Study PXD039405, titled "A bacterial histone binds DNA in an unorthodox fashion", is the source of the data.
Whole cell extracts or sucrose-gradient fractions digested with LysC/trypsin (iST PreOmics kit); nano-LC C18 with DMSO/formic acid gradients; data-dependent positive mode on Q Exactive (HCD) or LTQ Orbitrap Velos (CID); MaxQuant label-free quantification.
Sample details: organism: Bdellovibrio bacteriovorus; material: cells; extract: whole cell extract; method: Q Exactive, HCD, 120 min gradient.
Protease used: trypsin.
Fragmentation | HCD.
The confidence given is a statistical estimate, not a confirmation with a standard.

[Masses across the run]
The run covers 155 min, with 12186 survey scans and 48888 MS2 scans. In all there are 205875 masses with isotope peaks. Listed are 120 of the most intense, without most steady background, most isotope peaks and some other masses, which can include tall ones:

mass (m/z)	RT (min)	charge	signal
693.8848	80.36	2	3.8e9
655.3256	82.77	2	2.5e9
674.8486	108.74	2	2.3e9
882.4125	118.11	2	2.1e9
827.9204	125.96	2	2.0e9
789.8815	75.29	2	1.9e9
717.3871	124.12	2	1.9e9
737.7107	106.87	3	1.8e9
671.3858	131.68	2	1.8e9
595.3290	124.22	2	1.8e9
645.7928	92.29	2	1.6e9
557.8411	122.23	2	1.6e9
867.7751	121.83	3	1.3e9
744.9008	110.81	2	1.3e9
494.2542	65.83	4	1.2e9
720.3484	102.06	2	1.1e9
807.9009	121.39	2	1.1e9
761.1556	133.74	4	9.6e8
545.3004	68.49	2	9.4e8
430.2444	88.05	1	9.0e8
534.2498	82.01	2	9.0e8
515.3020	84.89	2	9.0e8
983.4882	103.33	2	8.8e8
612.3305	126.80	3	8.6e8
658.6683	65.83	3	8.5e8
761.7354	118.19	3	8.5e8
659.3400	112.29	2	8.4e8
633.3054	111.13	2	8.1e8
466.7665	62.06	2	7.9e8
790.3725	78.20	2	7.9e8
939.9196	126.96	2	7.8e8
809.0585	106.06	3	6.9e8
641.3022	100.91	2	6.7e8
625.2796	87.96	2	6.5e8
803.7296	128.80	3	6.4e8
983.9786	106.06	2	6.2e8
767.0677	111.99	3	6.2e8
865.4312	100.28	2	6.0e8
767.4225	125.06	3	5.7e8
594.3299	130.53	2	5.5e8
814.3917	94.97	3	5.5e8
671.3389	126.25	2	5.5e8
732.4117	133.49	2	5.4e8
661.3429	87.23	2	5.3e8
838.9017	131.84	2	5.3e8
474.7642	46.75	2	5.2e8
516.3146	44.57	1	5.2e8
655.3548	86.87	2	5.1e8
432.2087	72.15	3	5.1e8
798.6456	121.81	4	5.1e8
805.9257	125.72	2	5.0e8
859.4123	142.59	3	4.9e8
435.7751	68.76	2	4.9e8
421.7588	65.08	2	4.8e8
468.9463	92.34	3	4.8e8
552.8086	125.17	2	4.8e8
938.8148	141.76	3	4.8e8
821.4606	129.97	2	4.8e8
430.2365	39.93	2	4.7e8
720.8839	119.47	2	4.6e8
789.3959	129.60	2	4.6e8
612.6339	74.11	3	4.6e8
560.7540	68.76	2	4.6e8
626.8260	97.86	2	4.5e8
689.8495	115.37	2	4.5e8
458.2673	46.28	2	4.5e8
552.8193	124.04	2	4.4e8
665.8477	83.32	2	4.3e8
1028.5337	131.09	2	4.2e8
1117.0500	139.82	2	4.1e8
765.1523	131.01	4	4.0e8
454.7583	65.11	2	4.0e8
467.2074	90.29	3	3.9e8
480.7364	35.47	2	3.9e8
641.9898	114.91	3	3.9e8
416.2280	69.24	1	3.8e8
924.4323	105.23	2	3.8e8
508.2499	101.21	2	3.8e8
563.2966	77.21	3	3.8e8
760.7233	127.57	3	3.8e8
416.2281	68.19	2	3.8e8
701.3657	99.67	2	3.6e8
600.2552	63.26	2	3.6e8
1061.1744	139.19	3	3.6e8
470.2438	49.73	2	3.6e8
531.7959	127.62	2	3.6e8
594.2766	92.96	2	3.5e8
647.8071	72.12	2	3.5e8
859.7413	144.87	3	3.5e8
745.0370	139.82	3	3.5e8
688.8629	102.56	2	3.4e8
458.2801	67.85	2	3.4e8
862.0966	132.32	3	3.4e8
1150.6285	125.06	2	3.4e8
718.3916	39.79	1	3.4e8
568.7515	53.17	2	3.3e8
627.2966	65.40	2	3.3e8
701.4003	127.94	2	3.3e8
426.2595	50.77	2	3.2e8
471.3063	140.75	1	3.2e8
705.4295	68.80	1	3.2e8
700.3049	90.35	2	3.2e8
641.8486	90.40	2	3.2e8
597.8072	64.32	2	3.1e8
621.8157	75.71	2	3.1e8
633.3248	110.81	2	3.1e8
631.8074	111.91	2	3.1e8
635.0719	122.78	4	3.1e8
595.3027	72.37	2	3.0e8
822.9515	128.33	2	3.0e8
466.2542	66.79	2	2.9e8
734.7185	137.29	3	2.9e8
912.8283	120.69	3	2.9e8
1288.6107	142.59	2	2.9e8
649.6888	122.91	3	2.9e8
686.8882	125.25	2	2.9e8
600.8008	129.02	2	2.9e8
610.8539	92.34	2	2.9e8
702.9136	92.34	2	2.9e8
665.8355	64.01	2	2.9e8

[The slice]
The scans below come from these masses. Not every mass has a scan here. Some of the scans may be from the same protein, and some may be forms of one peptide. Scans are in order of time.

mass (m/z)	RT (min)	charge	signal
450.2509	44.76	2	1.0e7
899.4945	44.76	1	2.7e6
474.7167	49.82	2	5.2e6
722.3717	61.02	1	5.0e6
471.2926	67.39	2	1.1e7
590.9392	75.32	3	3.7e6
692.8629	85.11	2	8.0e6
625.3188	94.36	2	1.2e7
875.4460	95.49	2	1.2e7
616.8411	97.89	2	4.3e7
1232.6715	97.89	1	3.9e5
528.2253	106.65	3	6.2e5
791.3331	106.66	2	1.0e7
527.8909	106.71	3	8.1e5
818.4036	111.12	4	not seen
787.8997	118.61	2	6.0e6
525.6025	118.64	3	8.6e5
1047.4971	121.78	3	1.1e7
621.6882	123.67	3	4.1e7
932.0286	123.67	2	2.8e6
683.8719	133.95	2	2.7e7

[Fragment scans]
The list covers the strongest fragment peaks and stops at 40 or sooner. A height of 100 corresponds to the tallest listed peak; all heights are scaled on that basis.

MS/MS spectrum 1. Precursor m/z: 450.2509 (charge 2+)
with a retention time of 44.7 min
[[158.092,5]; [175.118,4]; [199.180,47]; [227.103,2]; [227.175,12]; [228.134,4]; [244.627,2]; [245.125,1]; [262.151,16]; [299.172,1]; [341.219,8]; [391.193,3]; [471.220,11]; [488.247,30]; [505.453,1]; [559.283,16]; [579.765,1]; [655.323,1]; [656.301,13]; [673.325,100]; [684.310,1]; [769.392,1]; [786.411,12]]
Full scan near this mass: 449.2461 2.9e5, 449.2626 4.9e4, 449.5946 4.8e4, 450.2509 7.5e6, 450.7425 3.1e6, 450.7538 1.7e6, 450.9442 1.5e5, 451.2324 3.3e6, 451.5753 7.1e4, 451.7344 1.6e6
Peak identities: 158.09 (y1-NH3), 175.12 (y1), 199.18 (a2), 227.10 (PE internal), 227.18 (b2), 228.13 (IN internal), 244.63 (y4 2+), 245.13 (y2-NH3), 262.15 (y2), 299.17 (INA internal), 341.22 (b3), 391.19 (y3), 471.22 (y4-NH3), 488.25 (y4), 559.28 (y5), 656.30 (y6-NH3), 673.33 (y6), 786.41 (y7)
Candidate: IINAPESR, probability 0.99
From: Type 2 DNA topoisomerase 6 subunit B (top6B, Q6MJB6)

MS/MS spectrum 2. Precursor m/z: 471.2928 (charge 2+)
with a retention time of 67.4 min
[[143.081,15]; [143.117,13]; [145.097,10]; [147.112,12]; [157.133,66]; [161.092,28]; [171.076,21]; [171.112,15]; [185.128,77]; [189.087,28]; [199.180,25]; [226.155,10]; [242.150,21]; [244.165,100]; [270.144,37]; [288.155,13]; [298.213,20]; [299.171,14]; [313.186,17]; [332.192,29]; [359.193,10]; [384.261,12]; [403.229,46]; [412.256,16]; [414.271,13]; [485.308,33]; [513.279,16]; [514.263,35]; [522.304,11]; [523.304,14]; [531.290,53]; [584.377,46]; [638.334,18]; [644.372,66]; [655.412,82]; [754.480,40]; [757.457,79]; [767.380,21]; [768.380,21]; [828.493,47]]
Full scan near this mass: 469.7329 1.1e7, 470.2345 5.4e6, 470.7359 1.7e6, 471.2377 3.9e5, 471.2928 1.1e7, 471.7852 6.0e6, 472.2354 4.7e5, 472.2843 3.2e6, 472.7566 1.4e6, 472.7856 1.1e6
Peak identities: 147.11 (y1), 157.13 (a2), 185.13 (b2), 242.15 (IQ internal), 298.21 (b3), 313.19 (IQA internal), 332.19 (y3), 403.23 (y4), 514.26 (y5-NH3), 531.29 (y5), 644.37 (y6), 757.46 (y7), 828.49 (y8)
Candidate: LALIQAGQK, probability 0.99
From: Type 2 DNA topoisomerase 6 subunit B (top6B, Q6MJB6)
Probably co-isolated: STVAVAGLPK (2+), giving 189.09 (b2), 244.17 (y2), 288.16 (b3), 359.19 (b4), 414.27 (y4), 485.31 (y5), 584.38 (y6), 655.41 (y7), 754.48 (y8)

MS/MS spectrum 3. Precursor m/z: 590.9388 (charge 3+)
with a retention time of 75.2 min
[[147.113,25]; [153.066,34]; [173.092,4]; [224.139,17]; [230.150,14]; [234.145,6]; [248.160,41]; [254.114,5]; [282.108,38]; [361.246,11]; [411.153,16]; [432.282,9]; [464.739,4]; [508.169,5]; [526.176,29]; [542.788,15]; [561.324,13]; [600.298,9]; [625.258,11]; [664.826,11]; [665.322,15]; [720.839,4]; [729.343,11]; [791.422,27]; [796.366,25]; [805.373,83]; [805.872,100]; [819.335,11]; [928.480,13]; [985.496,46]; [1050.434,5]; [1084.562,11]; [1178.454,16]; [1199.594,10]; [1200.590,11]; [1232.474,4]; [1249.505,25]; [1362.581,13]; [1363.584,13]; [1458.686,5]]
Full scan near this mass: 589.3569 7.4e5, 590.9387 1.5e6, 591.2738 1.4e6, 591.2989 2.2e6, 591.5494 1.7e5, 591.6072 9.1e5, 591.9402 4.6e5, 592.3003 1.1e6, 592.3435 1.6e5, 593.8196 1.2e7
Peak identities: no ion series assigned
Candidate: no reliable match

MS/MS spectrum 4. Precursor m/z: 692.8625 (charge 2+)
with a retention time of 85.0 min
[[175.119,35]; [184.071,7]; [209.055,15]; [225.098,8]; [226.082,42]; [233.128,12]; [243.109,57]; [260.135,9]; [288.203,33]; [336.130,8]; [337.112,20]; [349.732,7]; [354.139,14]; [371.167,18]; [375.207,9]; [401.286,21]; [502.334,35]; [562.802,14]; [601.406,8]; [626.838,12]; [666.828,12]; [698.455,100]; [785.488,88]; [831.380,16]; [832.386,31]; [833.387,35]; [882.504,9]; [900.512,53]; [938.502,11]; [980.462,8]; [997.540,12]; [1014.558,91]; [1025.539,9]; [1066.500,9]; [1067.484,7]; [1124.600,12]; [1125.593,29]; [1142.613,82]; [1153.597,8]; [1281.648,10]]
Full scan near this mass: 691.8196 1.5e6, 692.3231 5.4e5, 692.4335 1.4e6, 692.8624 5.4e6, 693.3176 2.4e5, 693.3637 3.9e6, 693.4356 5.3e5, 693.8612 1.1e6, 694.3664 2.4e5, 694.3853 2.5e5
Peak identities: 175.12 (y1), 225.10 (b2-H2O), 226.08 (b2-NH3), 243.11 (b2), 288.20 (y2), 349.73 (y6 2+), 354.14 (b3-NH3), 371.17 (b3), 401.29 (y3), 502.33 (y4), 562.80 (y10-H2O 2+), 601.41 (y5), 626.84 (y11-H2O 2+), 698.46 (y6), 785.49 (y7), 882.50 (y8-H2O), 900.51 (y8), 997.54 (y9-NH3), 1014.56 (y9), 1124.60 (y10-H2O), 1125.59 (y10-NH3), 1142.61 (y10)
Candidate: NQQNDSPVTLLR, probability 0.99
From: Type 2 DNA topoisomerase 6 subunit B (top6B, Q6MJB6)

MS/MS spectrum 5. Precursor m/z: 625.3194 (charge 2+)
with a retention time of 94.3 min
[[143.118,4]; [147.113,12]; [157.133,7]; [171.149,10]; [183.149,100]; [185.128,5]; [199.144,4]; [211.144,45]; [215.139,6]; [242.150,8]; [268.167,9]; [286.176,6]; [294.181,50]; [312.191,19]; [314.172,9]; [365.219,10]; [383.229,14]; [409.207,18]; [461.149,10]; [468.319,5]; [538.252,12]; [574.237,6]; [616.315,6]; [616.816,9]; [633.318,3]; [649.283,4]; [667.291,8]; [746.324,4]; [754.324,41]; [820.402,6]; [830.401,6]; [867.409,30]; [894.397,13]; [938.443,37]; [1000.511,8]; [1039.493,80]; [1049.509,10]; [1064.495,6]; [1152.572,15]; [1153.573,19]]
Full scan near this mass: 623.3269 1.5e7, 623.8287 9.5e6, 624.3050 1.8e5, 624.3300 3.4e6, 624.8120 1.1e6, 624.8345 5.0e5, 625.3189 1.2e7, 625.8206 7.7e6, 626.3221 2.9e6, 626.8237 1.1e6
Peak identities: 147.11 (y1), 157.13 (AL-CO internal), 183.15 (a2), 185.13 (AL internal), 211.14 (b2), 215.14 (LT internal), 268.17 (LTA-H2O internal), 286.18 (LTA internal), 294.18 (y2), 312.19 (b3), 365.22 (b4-H2O), 383.23 (b4), 409.21 (y3), 461.15 (SEED internal), 538.25 (y4), 616.32 (p-H2O 2+), 649.28 (y5-H2O), 667.29 (y5), 754.32 (y6), 867.41 (y7), 938.44 (y8), 1039.49 (y9), 1152.57 (y10), 1153.57 (y10 isotope)
Candidate: PLTALSEEDFK, probability 0.99
From: Type 2 DNA topoisomerase 6 subunit B (top6B, Q6MJB6)

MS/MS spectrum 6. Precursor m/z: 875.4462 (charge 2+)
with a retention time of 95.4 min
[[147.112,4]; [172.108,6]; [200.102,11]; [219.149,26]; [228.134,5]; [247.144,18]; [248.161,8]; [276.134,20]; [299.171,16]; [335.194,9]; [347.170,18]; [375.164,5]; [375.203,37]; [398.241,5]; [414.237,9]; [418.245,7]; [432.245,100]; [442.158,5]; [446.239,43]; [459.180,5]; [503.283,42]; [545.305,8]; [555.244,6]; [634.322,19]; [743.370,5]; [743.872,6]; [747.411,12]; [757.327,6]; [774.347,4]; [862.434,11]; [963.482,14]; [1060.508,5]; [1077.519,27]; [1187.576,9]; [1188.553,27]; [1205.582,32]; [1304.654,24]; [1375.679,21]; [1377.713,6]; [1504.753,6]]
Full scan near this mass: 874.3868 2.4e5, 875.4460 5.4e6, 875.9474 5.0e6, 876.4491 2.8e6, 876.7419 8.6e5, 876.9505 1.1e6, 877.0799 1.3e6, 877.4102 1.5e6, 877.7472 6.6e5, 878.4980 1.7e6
Peak identities: 147.11 (y1), 172.11 (QA-CO internal), 200.10 (QA internal), 219.15 (a2), 228.13 (VQ internal), 247.14 (b2), 248.16 (y2), 276.13 (FQ internal), 299.17 (QAV internal), 335.19 (y3), 347.17 (FQA internal), 375.20 (b3), 414.24 (y4-H2O), 418.25 (a4), 432.25 (y4), 446.24 (b4), 459.18 (QNTD internal), 503.28 (y5), 545.31 (b5), 634.32 (y6), 743.37 (y14-H2O 2+), 743.87 (y14-NH3 2+), 747.41 (y7), 862.43 (y8), 963.48 (y9), 1060.51 (y10-NH3), 1077.52 (y10), 1187.58 (y11-H2O), 1188.55 (y11-NH3), 1205.58 (y11), 1304.65 (y12), 1375.68 (y13)
Candidate: VFQAVQNTDLMAPSTK, probability 0.99
From: Type 2 DNA topoisomerase 6 subunit B (top6B, Q6MJB6)

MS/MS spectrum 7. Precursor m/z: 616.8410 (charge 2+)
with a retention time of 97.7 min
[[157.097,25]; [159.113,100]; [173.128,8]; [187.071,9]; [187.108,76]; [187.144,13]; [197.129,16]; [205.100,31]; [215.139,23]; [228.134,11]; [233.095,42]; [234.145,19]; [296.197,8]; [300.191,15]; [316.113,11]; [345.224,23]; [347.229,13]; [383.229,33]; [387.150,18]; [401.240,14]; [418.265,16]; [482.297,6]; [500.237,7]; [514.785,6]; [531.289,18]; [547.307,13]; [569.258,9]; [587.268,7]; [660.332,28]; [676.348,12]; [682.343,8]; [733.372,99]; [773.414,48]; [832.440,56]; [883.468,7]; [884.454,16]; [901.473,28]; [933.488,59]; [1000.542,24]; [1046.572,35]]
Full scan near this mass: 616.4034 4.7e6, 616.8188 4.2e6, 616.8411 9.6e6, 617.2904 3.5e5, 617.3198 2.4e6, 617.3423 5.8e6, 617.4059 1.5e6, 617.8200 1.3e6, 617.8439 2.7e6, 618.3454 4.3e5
Peak identities: 157.10 (VG internal), 159.11 (a2), 187.07 (GE internal), 187.11 (b2), 187.14 (LT-CO internal), 197.13 (LT-H2O internal), 215.14 (LT internal), 234.15 (y2), 300.19 (b3), 316.11 (GEE internal), 347.23 (y3), 383.23 (b4-H2O), 387.15 (GEEA internal), 401.24 (b4), 418.27 (y4), 482.30 (b5-H2O), 514.79 (y10-H2O 2+), 547.31 (y5), 676.35 (y6), 733.37 (y7), 832.44 (y8), 933.49 (y9), 1046.57 (y10)
Candidate: SVLTVGEEALSK, probability 0.99
From: Type 2 DNA topoisomerase 6 subunit B (top6B, Q6MJB6)
Probably co-isolated: TMVQLEADLGR (2+), giving 233.10 (b2), 345.22 (y3), 531.29 (y5), 660.33 (y6), 773.41 (y7), 901.47 (y8), 1000.54 (y9)

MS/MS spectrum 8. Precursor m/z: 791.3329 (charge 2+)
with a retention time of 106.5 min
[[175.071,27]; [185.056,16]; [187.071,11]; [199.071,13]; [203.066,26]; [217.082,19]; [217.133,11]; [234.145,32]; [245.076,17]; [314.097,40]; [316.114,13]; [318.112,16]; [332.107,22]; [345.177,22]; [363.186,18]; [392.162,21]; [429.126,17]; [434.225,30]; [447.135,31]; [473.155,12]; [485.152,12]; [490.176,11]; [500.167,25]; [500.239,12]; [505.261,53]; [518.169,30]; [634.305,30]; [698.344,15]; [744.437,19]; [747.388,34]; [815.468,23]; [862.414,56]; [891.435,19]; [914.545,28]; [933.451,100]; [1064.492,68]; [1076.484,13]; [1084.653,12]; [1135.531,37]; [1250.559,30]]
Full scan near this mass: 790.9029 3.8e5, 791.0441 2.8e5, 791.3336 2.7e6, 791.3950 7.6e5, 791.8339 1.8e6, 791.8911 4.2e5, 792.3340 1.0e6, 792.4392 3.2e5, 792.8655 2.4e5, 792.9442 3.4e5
Peak identities: 175.07 (a2), 185.06 (b2-H2O), 187.07 (DA internal), 199.07 (SE-H2O internal), 203.07 (b2), 217.08 (SE internal), 234.15 (y2), 245.08 (ED internal), 314.10 (b3-H2O), 316.11 (EDA internal), 318.11 (DAM internal), 332.11 (b3), 345.18 (y3-H2O), 363.19 (y3), 429.13 (b4-H2O), 434.23 (y4), 447.14 (b4), 490.18 (a5), 500.17 (b5-H2O), 505.26 (y5), 518.17 (b5), 634.31 (y6), 747.39 (y7), 862.41 (y8), 933.45 (y9), 1064.49 (y10), 1135.53 (y11), 1250.56 (y12)
Candidate: DSEDAMADLEAAESK, probability 0.99
From: Type 2 DNA topoisomerase 6 subunit B (top6B, Q6MJB6)

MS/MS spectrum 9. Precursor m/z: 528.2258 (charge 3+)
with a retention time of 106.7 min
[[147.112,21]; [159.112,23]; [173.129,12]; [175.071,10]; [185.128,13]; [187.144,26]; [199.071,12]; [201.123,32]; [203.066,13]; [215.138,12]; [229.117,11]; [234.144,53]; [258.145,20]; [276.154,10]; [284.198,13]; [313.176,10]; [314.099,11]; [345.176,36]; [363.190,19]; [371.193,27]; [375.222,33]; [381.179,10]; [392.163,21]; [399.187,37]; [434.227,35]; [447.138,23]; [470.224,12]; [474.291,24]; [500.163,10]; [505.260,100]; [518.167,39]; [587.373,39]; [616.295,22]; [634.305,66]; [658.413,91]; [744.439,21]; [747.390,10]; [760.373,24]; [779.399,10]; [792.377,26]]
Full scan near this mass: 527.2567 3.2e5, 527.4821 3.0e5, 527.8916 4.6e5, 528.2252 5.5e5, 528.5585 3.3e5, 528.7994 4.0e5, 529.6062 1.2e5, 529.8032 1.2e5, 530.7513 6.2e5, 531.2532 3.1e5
Peak identities: 147.11 (y1), 175.07 (a2), 201.12 (DL-CO internal), 203.07 (b2), 229.12 (DL internal), 234.14 (y2), 314.10 (b3-H2O), 345.18 (y3-H2O), 363.19 (y3), 434.23 (y4), 447.14 (b4), 500.16 (b5-H2O), 505.26 (y5), 518.17 (b5), 616.30 (y6-H2O), 634.31 (y6), 747.39 (y7)
Candidate: DSEDAMADLEAAESK selected as M+1, probability 0.99
From: Type 2 DNA topoisomerase 6 subunit B (top6B, Q6MJB6)

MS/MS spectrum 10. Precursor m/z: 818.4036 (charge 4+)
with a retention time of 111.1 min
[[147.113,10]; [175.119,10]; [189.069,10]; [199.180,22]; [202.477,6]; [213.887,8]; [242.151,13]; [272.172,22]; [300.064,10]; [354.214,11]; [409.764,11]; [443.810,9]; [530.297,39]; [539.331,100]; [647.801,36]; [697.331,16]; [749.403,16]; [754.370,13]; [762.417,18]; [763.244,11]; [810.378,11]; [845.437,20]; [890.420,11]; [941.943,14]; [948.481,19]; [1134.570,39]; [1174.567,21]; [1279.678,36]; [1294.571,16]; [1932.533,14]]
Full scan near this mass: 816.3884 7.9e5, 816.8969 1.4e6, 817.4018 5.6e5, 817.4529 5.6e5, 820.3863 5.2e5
Peak identities: 147.11 (y1), 242.15 (GIA internal), 530.30 (y5), 647.80 (b12 2+), 697.33 (b13 2+), 845.44 (y8), 941.94 (b18 2+), 1174.57 (y11), 1294.57 (b12)
Candidate: KGIAHGDEEEIDVISSSDLVEEASEVPQGTK selected as M+2, probability 0.60; alternatively none of these, probability 0.40
From: Type 2 DNA topoisomerase 6 subunit B (top6B, Q6MJB6), if the peptide is right

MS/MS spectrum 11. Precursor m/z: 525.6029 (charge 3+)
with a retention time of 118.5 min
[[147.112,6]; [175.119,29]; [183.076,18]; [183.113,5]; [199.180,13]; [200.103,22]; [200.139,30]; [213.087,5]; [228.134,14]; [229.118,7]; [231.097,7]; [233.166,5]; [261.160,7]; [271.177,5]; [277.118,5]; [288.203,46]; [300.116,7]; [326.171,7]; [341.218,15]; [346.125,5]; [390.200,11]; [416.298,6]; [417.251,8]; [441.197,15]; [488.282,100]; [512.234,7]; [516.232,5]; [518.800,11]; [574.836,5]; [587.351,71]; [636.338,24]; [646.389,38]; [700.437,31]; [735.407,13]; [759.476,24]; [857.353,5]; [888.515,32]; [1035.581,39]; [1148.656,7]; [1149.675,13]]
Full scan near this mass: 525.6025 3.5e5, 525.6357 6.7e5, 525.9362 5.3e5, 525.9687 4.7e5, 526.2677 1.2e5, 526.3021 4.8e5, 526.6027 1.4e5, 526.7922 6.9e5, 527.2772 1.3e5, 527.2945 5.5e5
Peak identities: 175.12 (y1), 213.09 (b2-H2O), 229.12 (ID internal), 231.10 (b2), 271.18 (y2-NH3), 288.20 (y2), 326.17 (b3-H2O), 346.13 (SEE internal), 441.20 (b4-H2O), 488.28 (y4), 512.23 (b5-H2O), 587.35 (y5), 700.44 (y6), 857.35 (b8-H2O)
Candidate: ETIDASEELVAEIR, probability 0.99
From: Type 2 DNA topoisomerase 6 subunit B (top6B, Q6MJB6)
Probably co-isolated: AQNLLFEITELKR (3+), giving 200.10 (b2), 416.30 (y3), 646.39 (y5), 759.48 (y6), 888.52 (y7), 1035.58 (y8)

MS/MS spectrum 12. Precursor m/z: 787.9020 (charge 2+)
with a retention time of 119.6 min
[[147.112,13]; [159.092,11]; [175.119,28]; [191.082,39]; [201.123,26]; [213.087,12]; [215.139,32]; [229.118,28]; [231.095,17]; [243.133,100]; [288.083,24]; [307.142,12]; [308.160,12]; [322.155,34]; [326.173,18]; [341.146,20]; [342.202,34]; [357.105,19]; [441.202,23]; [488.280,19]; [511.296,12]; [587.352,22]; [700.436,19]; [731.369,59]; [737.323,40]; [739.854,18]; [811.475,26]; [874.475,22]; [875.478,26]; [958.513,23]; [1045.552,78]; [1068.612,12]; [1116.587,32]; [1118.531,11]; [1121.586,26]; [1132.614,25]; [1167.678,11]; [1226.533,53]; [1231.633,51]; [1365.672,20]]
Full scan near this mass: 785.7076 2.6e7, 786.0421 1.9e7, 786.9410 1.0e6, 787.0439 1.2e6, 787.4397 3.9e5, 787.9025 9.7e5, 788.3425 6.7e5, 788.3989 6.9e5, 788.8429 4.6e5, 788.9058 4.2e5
The same neutral mass as scan 11, in a different charge state. Shared peaks include scan 11's b2, y1, y4, y5 and y6.
Peak identities: 175.12 (y1), 213.09 (b2-H2O), 231.10 (b2), 326.17 (b3-H2O), 342.20 (ELV internal), 441.20 (b4-H2O), 488.28 (y4), 587.35 (y5), 700.44 (y6), 811.48 (y7-H2O), 958.51 (y8), 1045.55 (y9), 1116.59 (y10), 1231.63 (y11)
Candidate: ETIDASEELVAEIR, probability 0.99
From: Type 2 DNA topoisomerase 6 subunit B (top6B, Q6MJB6)

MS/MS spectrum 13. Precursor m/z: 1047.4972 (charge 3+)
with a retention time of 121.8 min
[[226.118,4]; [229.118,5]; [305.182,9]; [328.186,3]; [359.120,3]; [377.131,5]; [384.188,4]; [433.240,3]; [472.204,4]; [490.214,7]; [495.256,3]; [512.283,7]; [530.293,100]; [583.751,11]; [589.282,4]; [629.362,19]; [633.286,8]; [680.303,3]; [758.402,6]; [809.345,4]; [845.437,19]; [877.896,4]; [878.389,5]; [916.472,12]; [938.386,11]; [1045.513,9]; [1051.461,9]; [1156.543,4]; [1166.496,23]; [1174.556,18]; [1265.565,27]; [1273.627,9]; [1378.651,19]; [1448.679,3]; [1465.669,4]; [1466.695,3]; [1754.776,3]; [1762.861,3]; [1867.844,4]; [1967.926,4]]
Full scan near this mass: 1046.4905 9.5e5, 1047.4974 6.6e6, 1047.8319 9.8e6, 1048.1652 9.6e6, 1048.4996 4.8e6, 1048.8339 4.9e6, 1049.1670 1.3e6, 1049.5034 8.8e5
Peak identities: 226.12 (PQ internal), 229.12 (ID internal), 305.18 (y3), 328.19 (IDV internal), 377.13 (SSSD internal), 384.19 (PQGT internal), 433.24 (y4), 512.28 (y5-H2O), 530.29 (y5), 583.75 (b11 2+), 629.36 (y6), 633.29 (b12 2+), 680.30 (b7), 758.40 (y7), 809.35 (b8), 845.44 (y8), 877.90 (b17 2+), 916.47 (y9), 938.39 (b9), 1045.51 (y10), 1051.46 (b10), 1156.54 (y11-H2O), 1166.50 (b11), 1174.56 (y11), 1265.57 (b12), 1273.63 (y12), 1378.65 (b13), 1465.67 (b14), 1754.78 (b17), 1867.84 (b18)
Candidate: GIAHGDEEEIDVISSSDLVEEASEVPQGTK, probability 0.99
From: Type 2 DNA topoisomerase 6 subunit B (top6B, Q6MJB6)

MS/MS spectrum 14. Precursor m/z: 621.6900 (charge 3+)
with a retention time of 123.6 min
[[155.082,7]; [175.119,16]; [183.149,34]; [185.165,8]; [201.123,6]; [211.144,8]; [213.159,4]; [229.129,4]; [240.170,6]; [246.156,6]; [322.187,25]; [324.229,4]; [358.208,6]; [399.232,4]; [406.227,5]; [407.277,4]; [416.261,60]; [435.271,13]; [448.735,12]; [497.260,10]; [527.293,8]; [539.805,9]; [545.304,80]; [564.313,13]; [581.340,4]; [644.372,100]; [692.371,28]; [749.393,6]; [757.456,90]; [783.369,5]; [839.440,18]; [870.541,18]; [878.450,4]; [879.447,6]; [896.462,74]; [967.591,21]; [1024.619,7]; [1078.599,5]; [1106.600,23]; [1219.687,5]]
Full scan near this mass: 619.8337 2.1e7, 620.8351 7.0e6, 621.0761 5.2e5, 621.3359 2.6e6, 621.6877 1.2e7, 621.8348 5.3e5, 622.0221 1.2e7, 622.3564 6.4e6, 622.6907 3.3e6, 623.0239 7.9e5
Peak identities: 155.08 (GP internal), 175.12 (y1), 183.15 (PI-CO internal), 185.17 (LV-CO internal), 211.14 (PI internal), 213.16 (LV internal), 229.13 (y2-NH3), 246.16 (y2), 322.19 (b3), 324.23 (PIL internal), 399.23 (y4-NH3), 407.28 (a4), 416.26 (y4), 435.27 (b4), 448.74 (b8 2+), 497.26 (b9 2+), 527.29 (y5-H2O), 545.30 (y5), 564.31 (b5), 644.37 (y6), 692.37 (b6), 757.46 (y7), 839.44 (b7), 870.54 (y8), 878.45 (b8-H2O), 896.46 (b8), 967.59 (y9), 1024.62 (y10), 1078.60 (a10), 1106.60 (b10), 1219.69 (b11)
Candidate: LAHIEQFGPILVEGLAR, probability 0.99
From: Type 2 DNA topoisomerase 6 subunit B (top6B, Q6MJB6)

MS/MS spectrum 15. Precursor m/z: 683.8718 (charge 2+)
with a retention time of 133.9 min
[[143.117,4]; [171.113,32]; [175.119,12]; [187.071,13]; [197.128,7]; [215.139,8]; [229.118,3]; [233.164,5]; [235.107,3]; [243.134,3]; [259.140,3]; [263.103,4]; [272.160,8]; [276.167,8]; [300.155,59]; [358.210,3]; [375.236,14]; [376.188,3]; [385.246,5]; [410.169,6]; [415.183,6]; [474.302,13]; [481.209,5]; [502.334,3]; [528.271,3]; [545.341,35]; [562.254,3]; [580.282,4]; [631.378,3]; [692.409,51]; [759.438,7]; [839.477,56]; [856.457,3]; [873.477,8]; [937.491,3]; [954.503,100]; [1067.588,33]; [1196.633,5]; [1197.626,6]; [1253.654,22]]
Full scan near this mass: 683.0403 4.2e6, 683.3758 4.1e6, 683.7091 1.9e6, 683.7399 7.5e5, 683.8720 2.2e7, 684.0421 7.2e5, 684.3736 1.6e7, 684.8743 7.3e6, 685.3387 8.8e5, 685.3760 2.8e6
Peak identities: 143.12 (a2), 171.11 (b2), 175.12 (y1), 187.07 (GE internal), 215.14 (EI-CO internal), 229.12 (ID internal), 235.11 (DF-CO internal), 243.13 (EI internal), 259.14 (y2-NH3), 263.10 (DF internal), 272.16 (a3), 276.17 (y2), 300.16 (b3), 358.21 (y3-NH3), 375.24 (y3), 376.19 (IDF internal), 410.17 (DFF internal), 415.18 (GEID internal), 474.30 (y4), 481.21 (DFFA internal), 528.27 (b5), 545.34 (y5), 692.41 (y6), 839.48 (y7), 954.50 (y8), 1067.59 (y9), 1196.63 (y10), 1253.65 (y11)
Candidate: LGEIDFFAVVTR, probability 0.99
From: Type 2 DNA topoisomerase 6 subunit B (top6B, Q6MJB6)

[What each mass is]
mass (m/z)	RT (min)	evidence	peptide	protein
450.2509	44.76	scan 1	IINAPESR	top6B
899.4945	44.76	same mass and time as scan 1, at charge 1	IINAPESR	top6B
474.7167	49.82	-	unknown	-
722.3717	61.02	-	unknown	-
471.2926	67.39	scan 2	LALIQAGQK	top6B
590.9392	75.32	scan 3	unknown	-
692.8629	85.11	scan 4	NQQNDSPVTLLR	top6B
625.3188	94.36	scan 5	PLTALSEEDFK	top6B
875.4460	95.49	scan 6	VFQAVQNTDLMAPSTK	top6B
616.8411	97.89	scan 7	SVLTVGEEALSK	top6B
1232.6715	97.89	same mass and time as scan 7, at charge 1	SVLTVGEEALSK	top6B
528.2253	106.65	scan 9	DSEDAMADLEAAESK selected as M+1	top6B
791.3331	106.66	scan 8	DSEDAMADLEAAESK	top6B
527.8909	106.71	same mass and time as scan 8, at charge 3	DSEDAMADLEAAESK	top6B
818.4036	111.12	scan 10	KGIAHGDEEEIDVISSSDLVEEASEVPQGTK selected as M+2 (uncertain)	top6B, if the peptide is right
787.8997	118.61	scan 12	ETIDASEELVAEIR	top6B
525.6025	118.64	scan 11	ETIDASEELVAEIR	top6B
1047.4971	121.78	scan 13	GIAHGDEEEIDVISSSDLVEEASEVPQGTK	top6B
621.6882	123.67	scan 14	LAHIEQFGPILVEGLAR	top6B
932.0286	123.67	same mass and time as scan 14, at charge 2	LAHIEQFGPILVEGLAR	top6B
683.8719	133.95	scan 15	LGEIDFFAVVTR	top6B

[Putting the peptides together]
- Scans 1, 2, 4, 5, 6, 7, 8, 9, 11, 12, 13, 14 and 15: 11 peptides of Type 2 DNA topoisomerase 6 subunit B (top6B, Q6MJB6). These scans cover residues 287-297, 299-326, 331-342, 365-376, 437-459, 477-501, 516-530 and 542-571 of its 589 residues. Scan 10 may belong here too.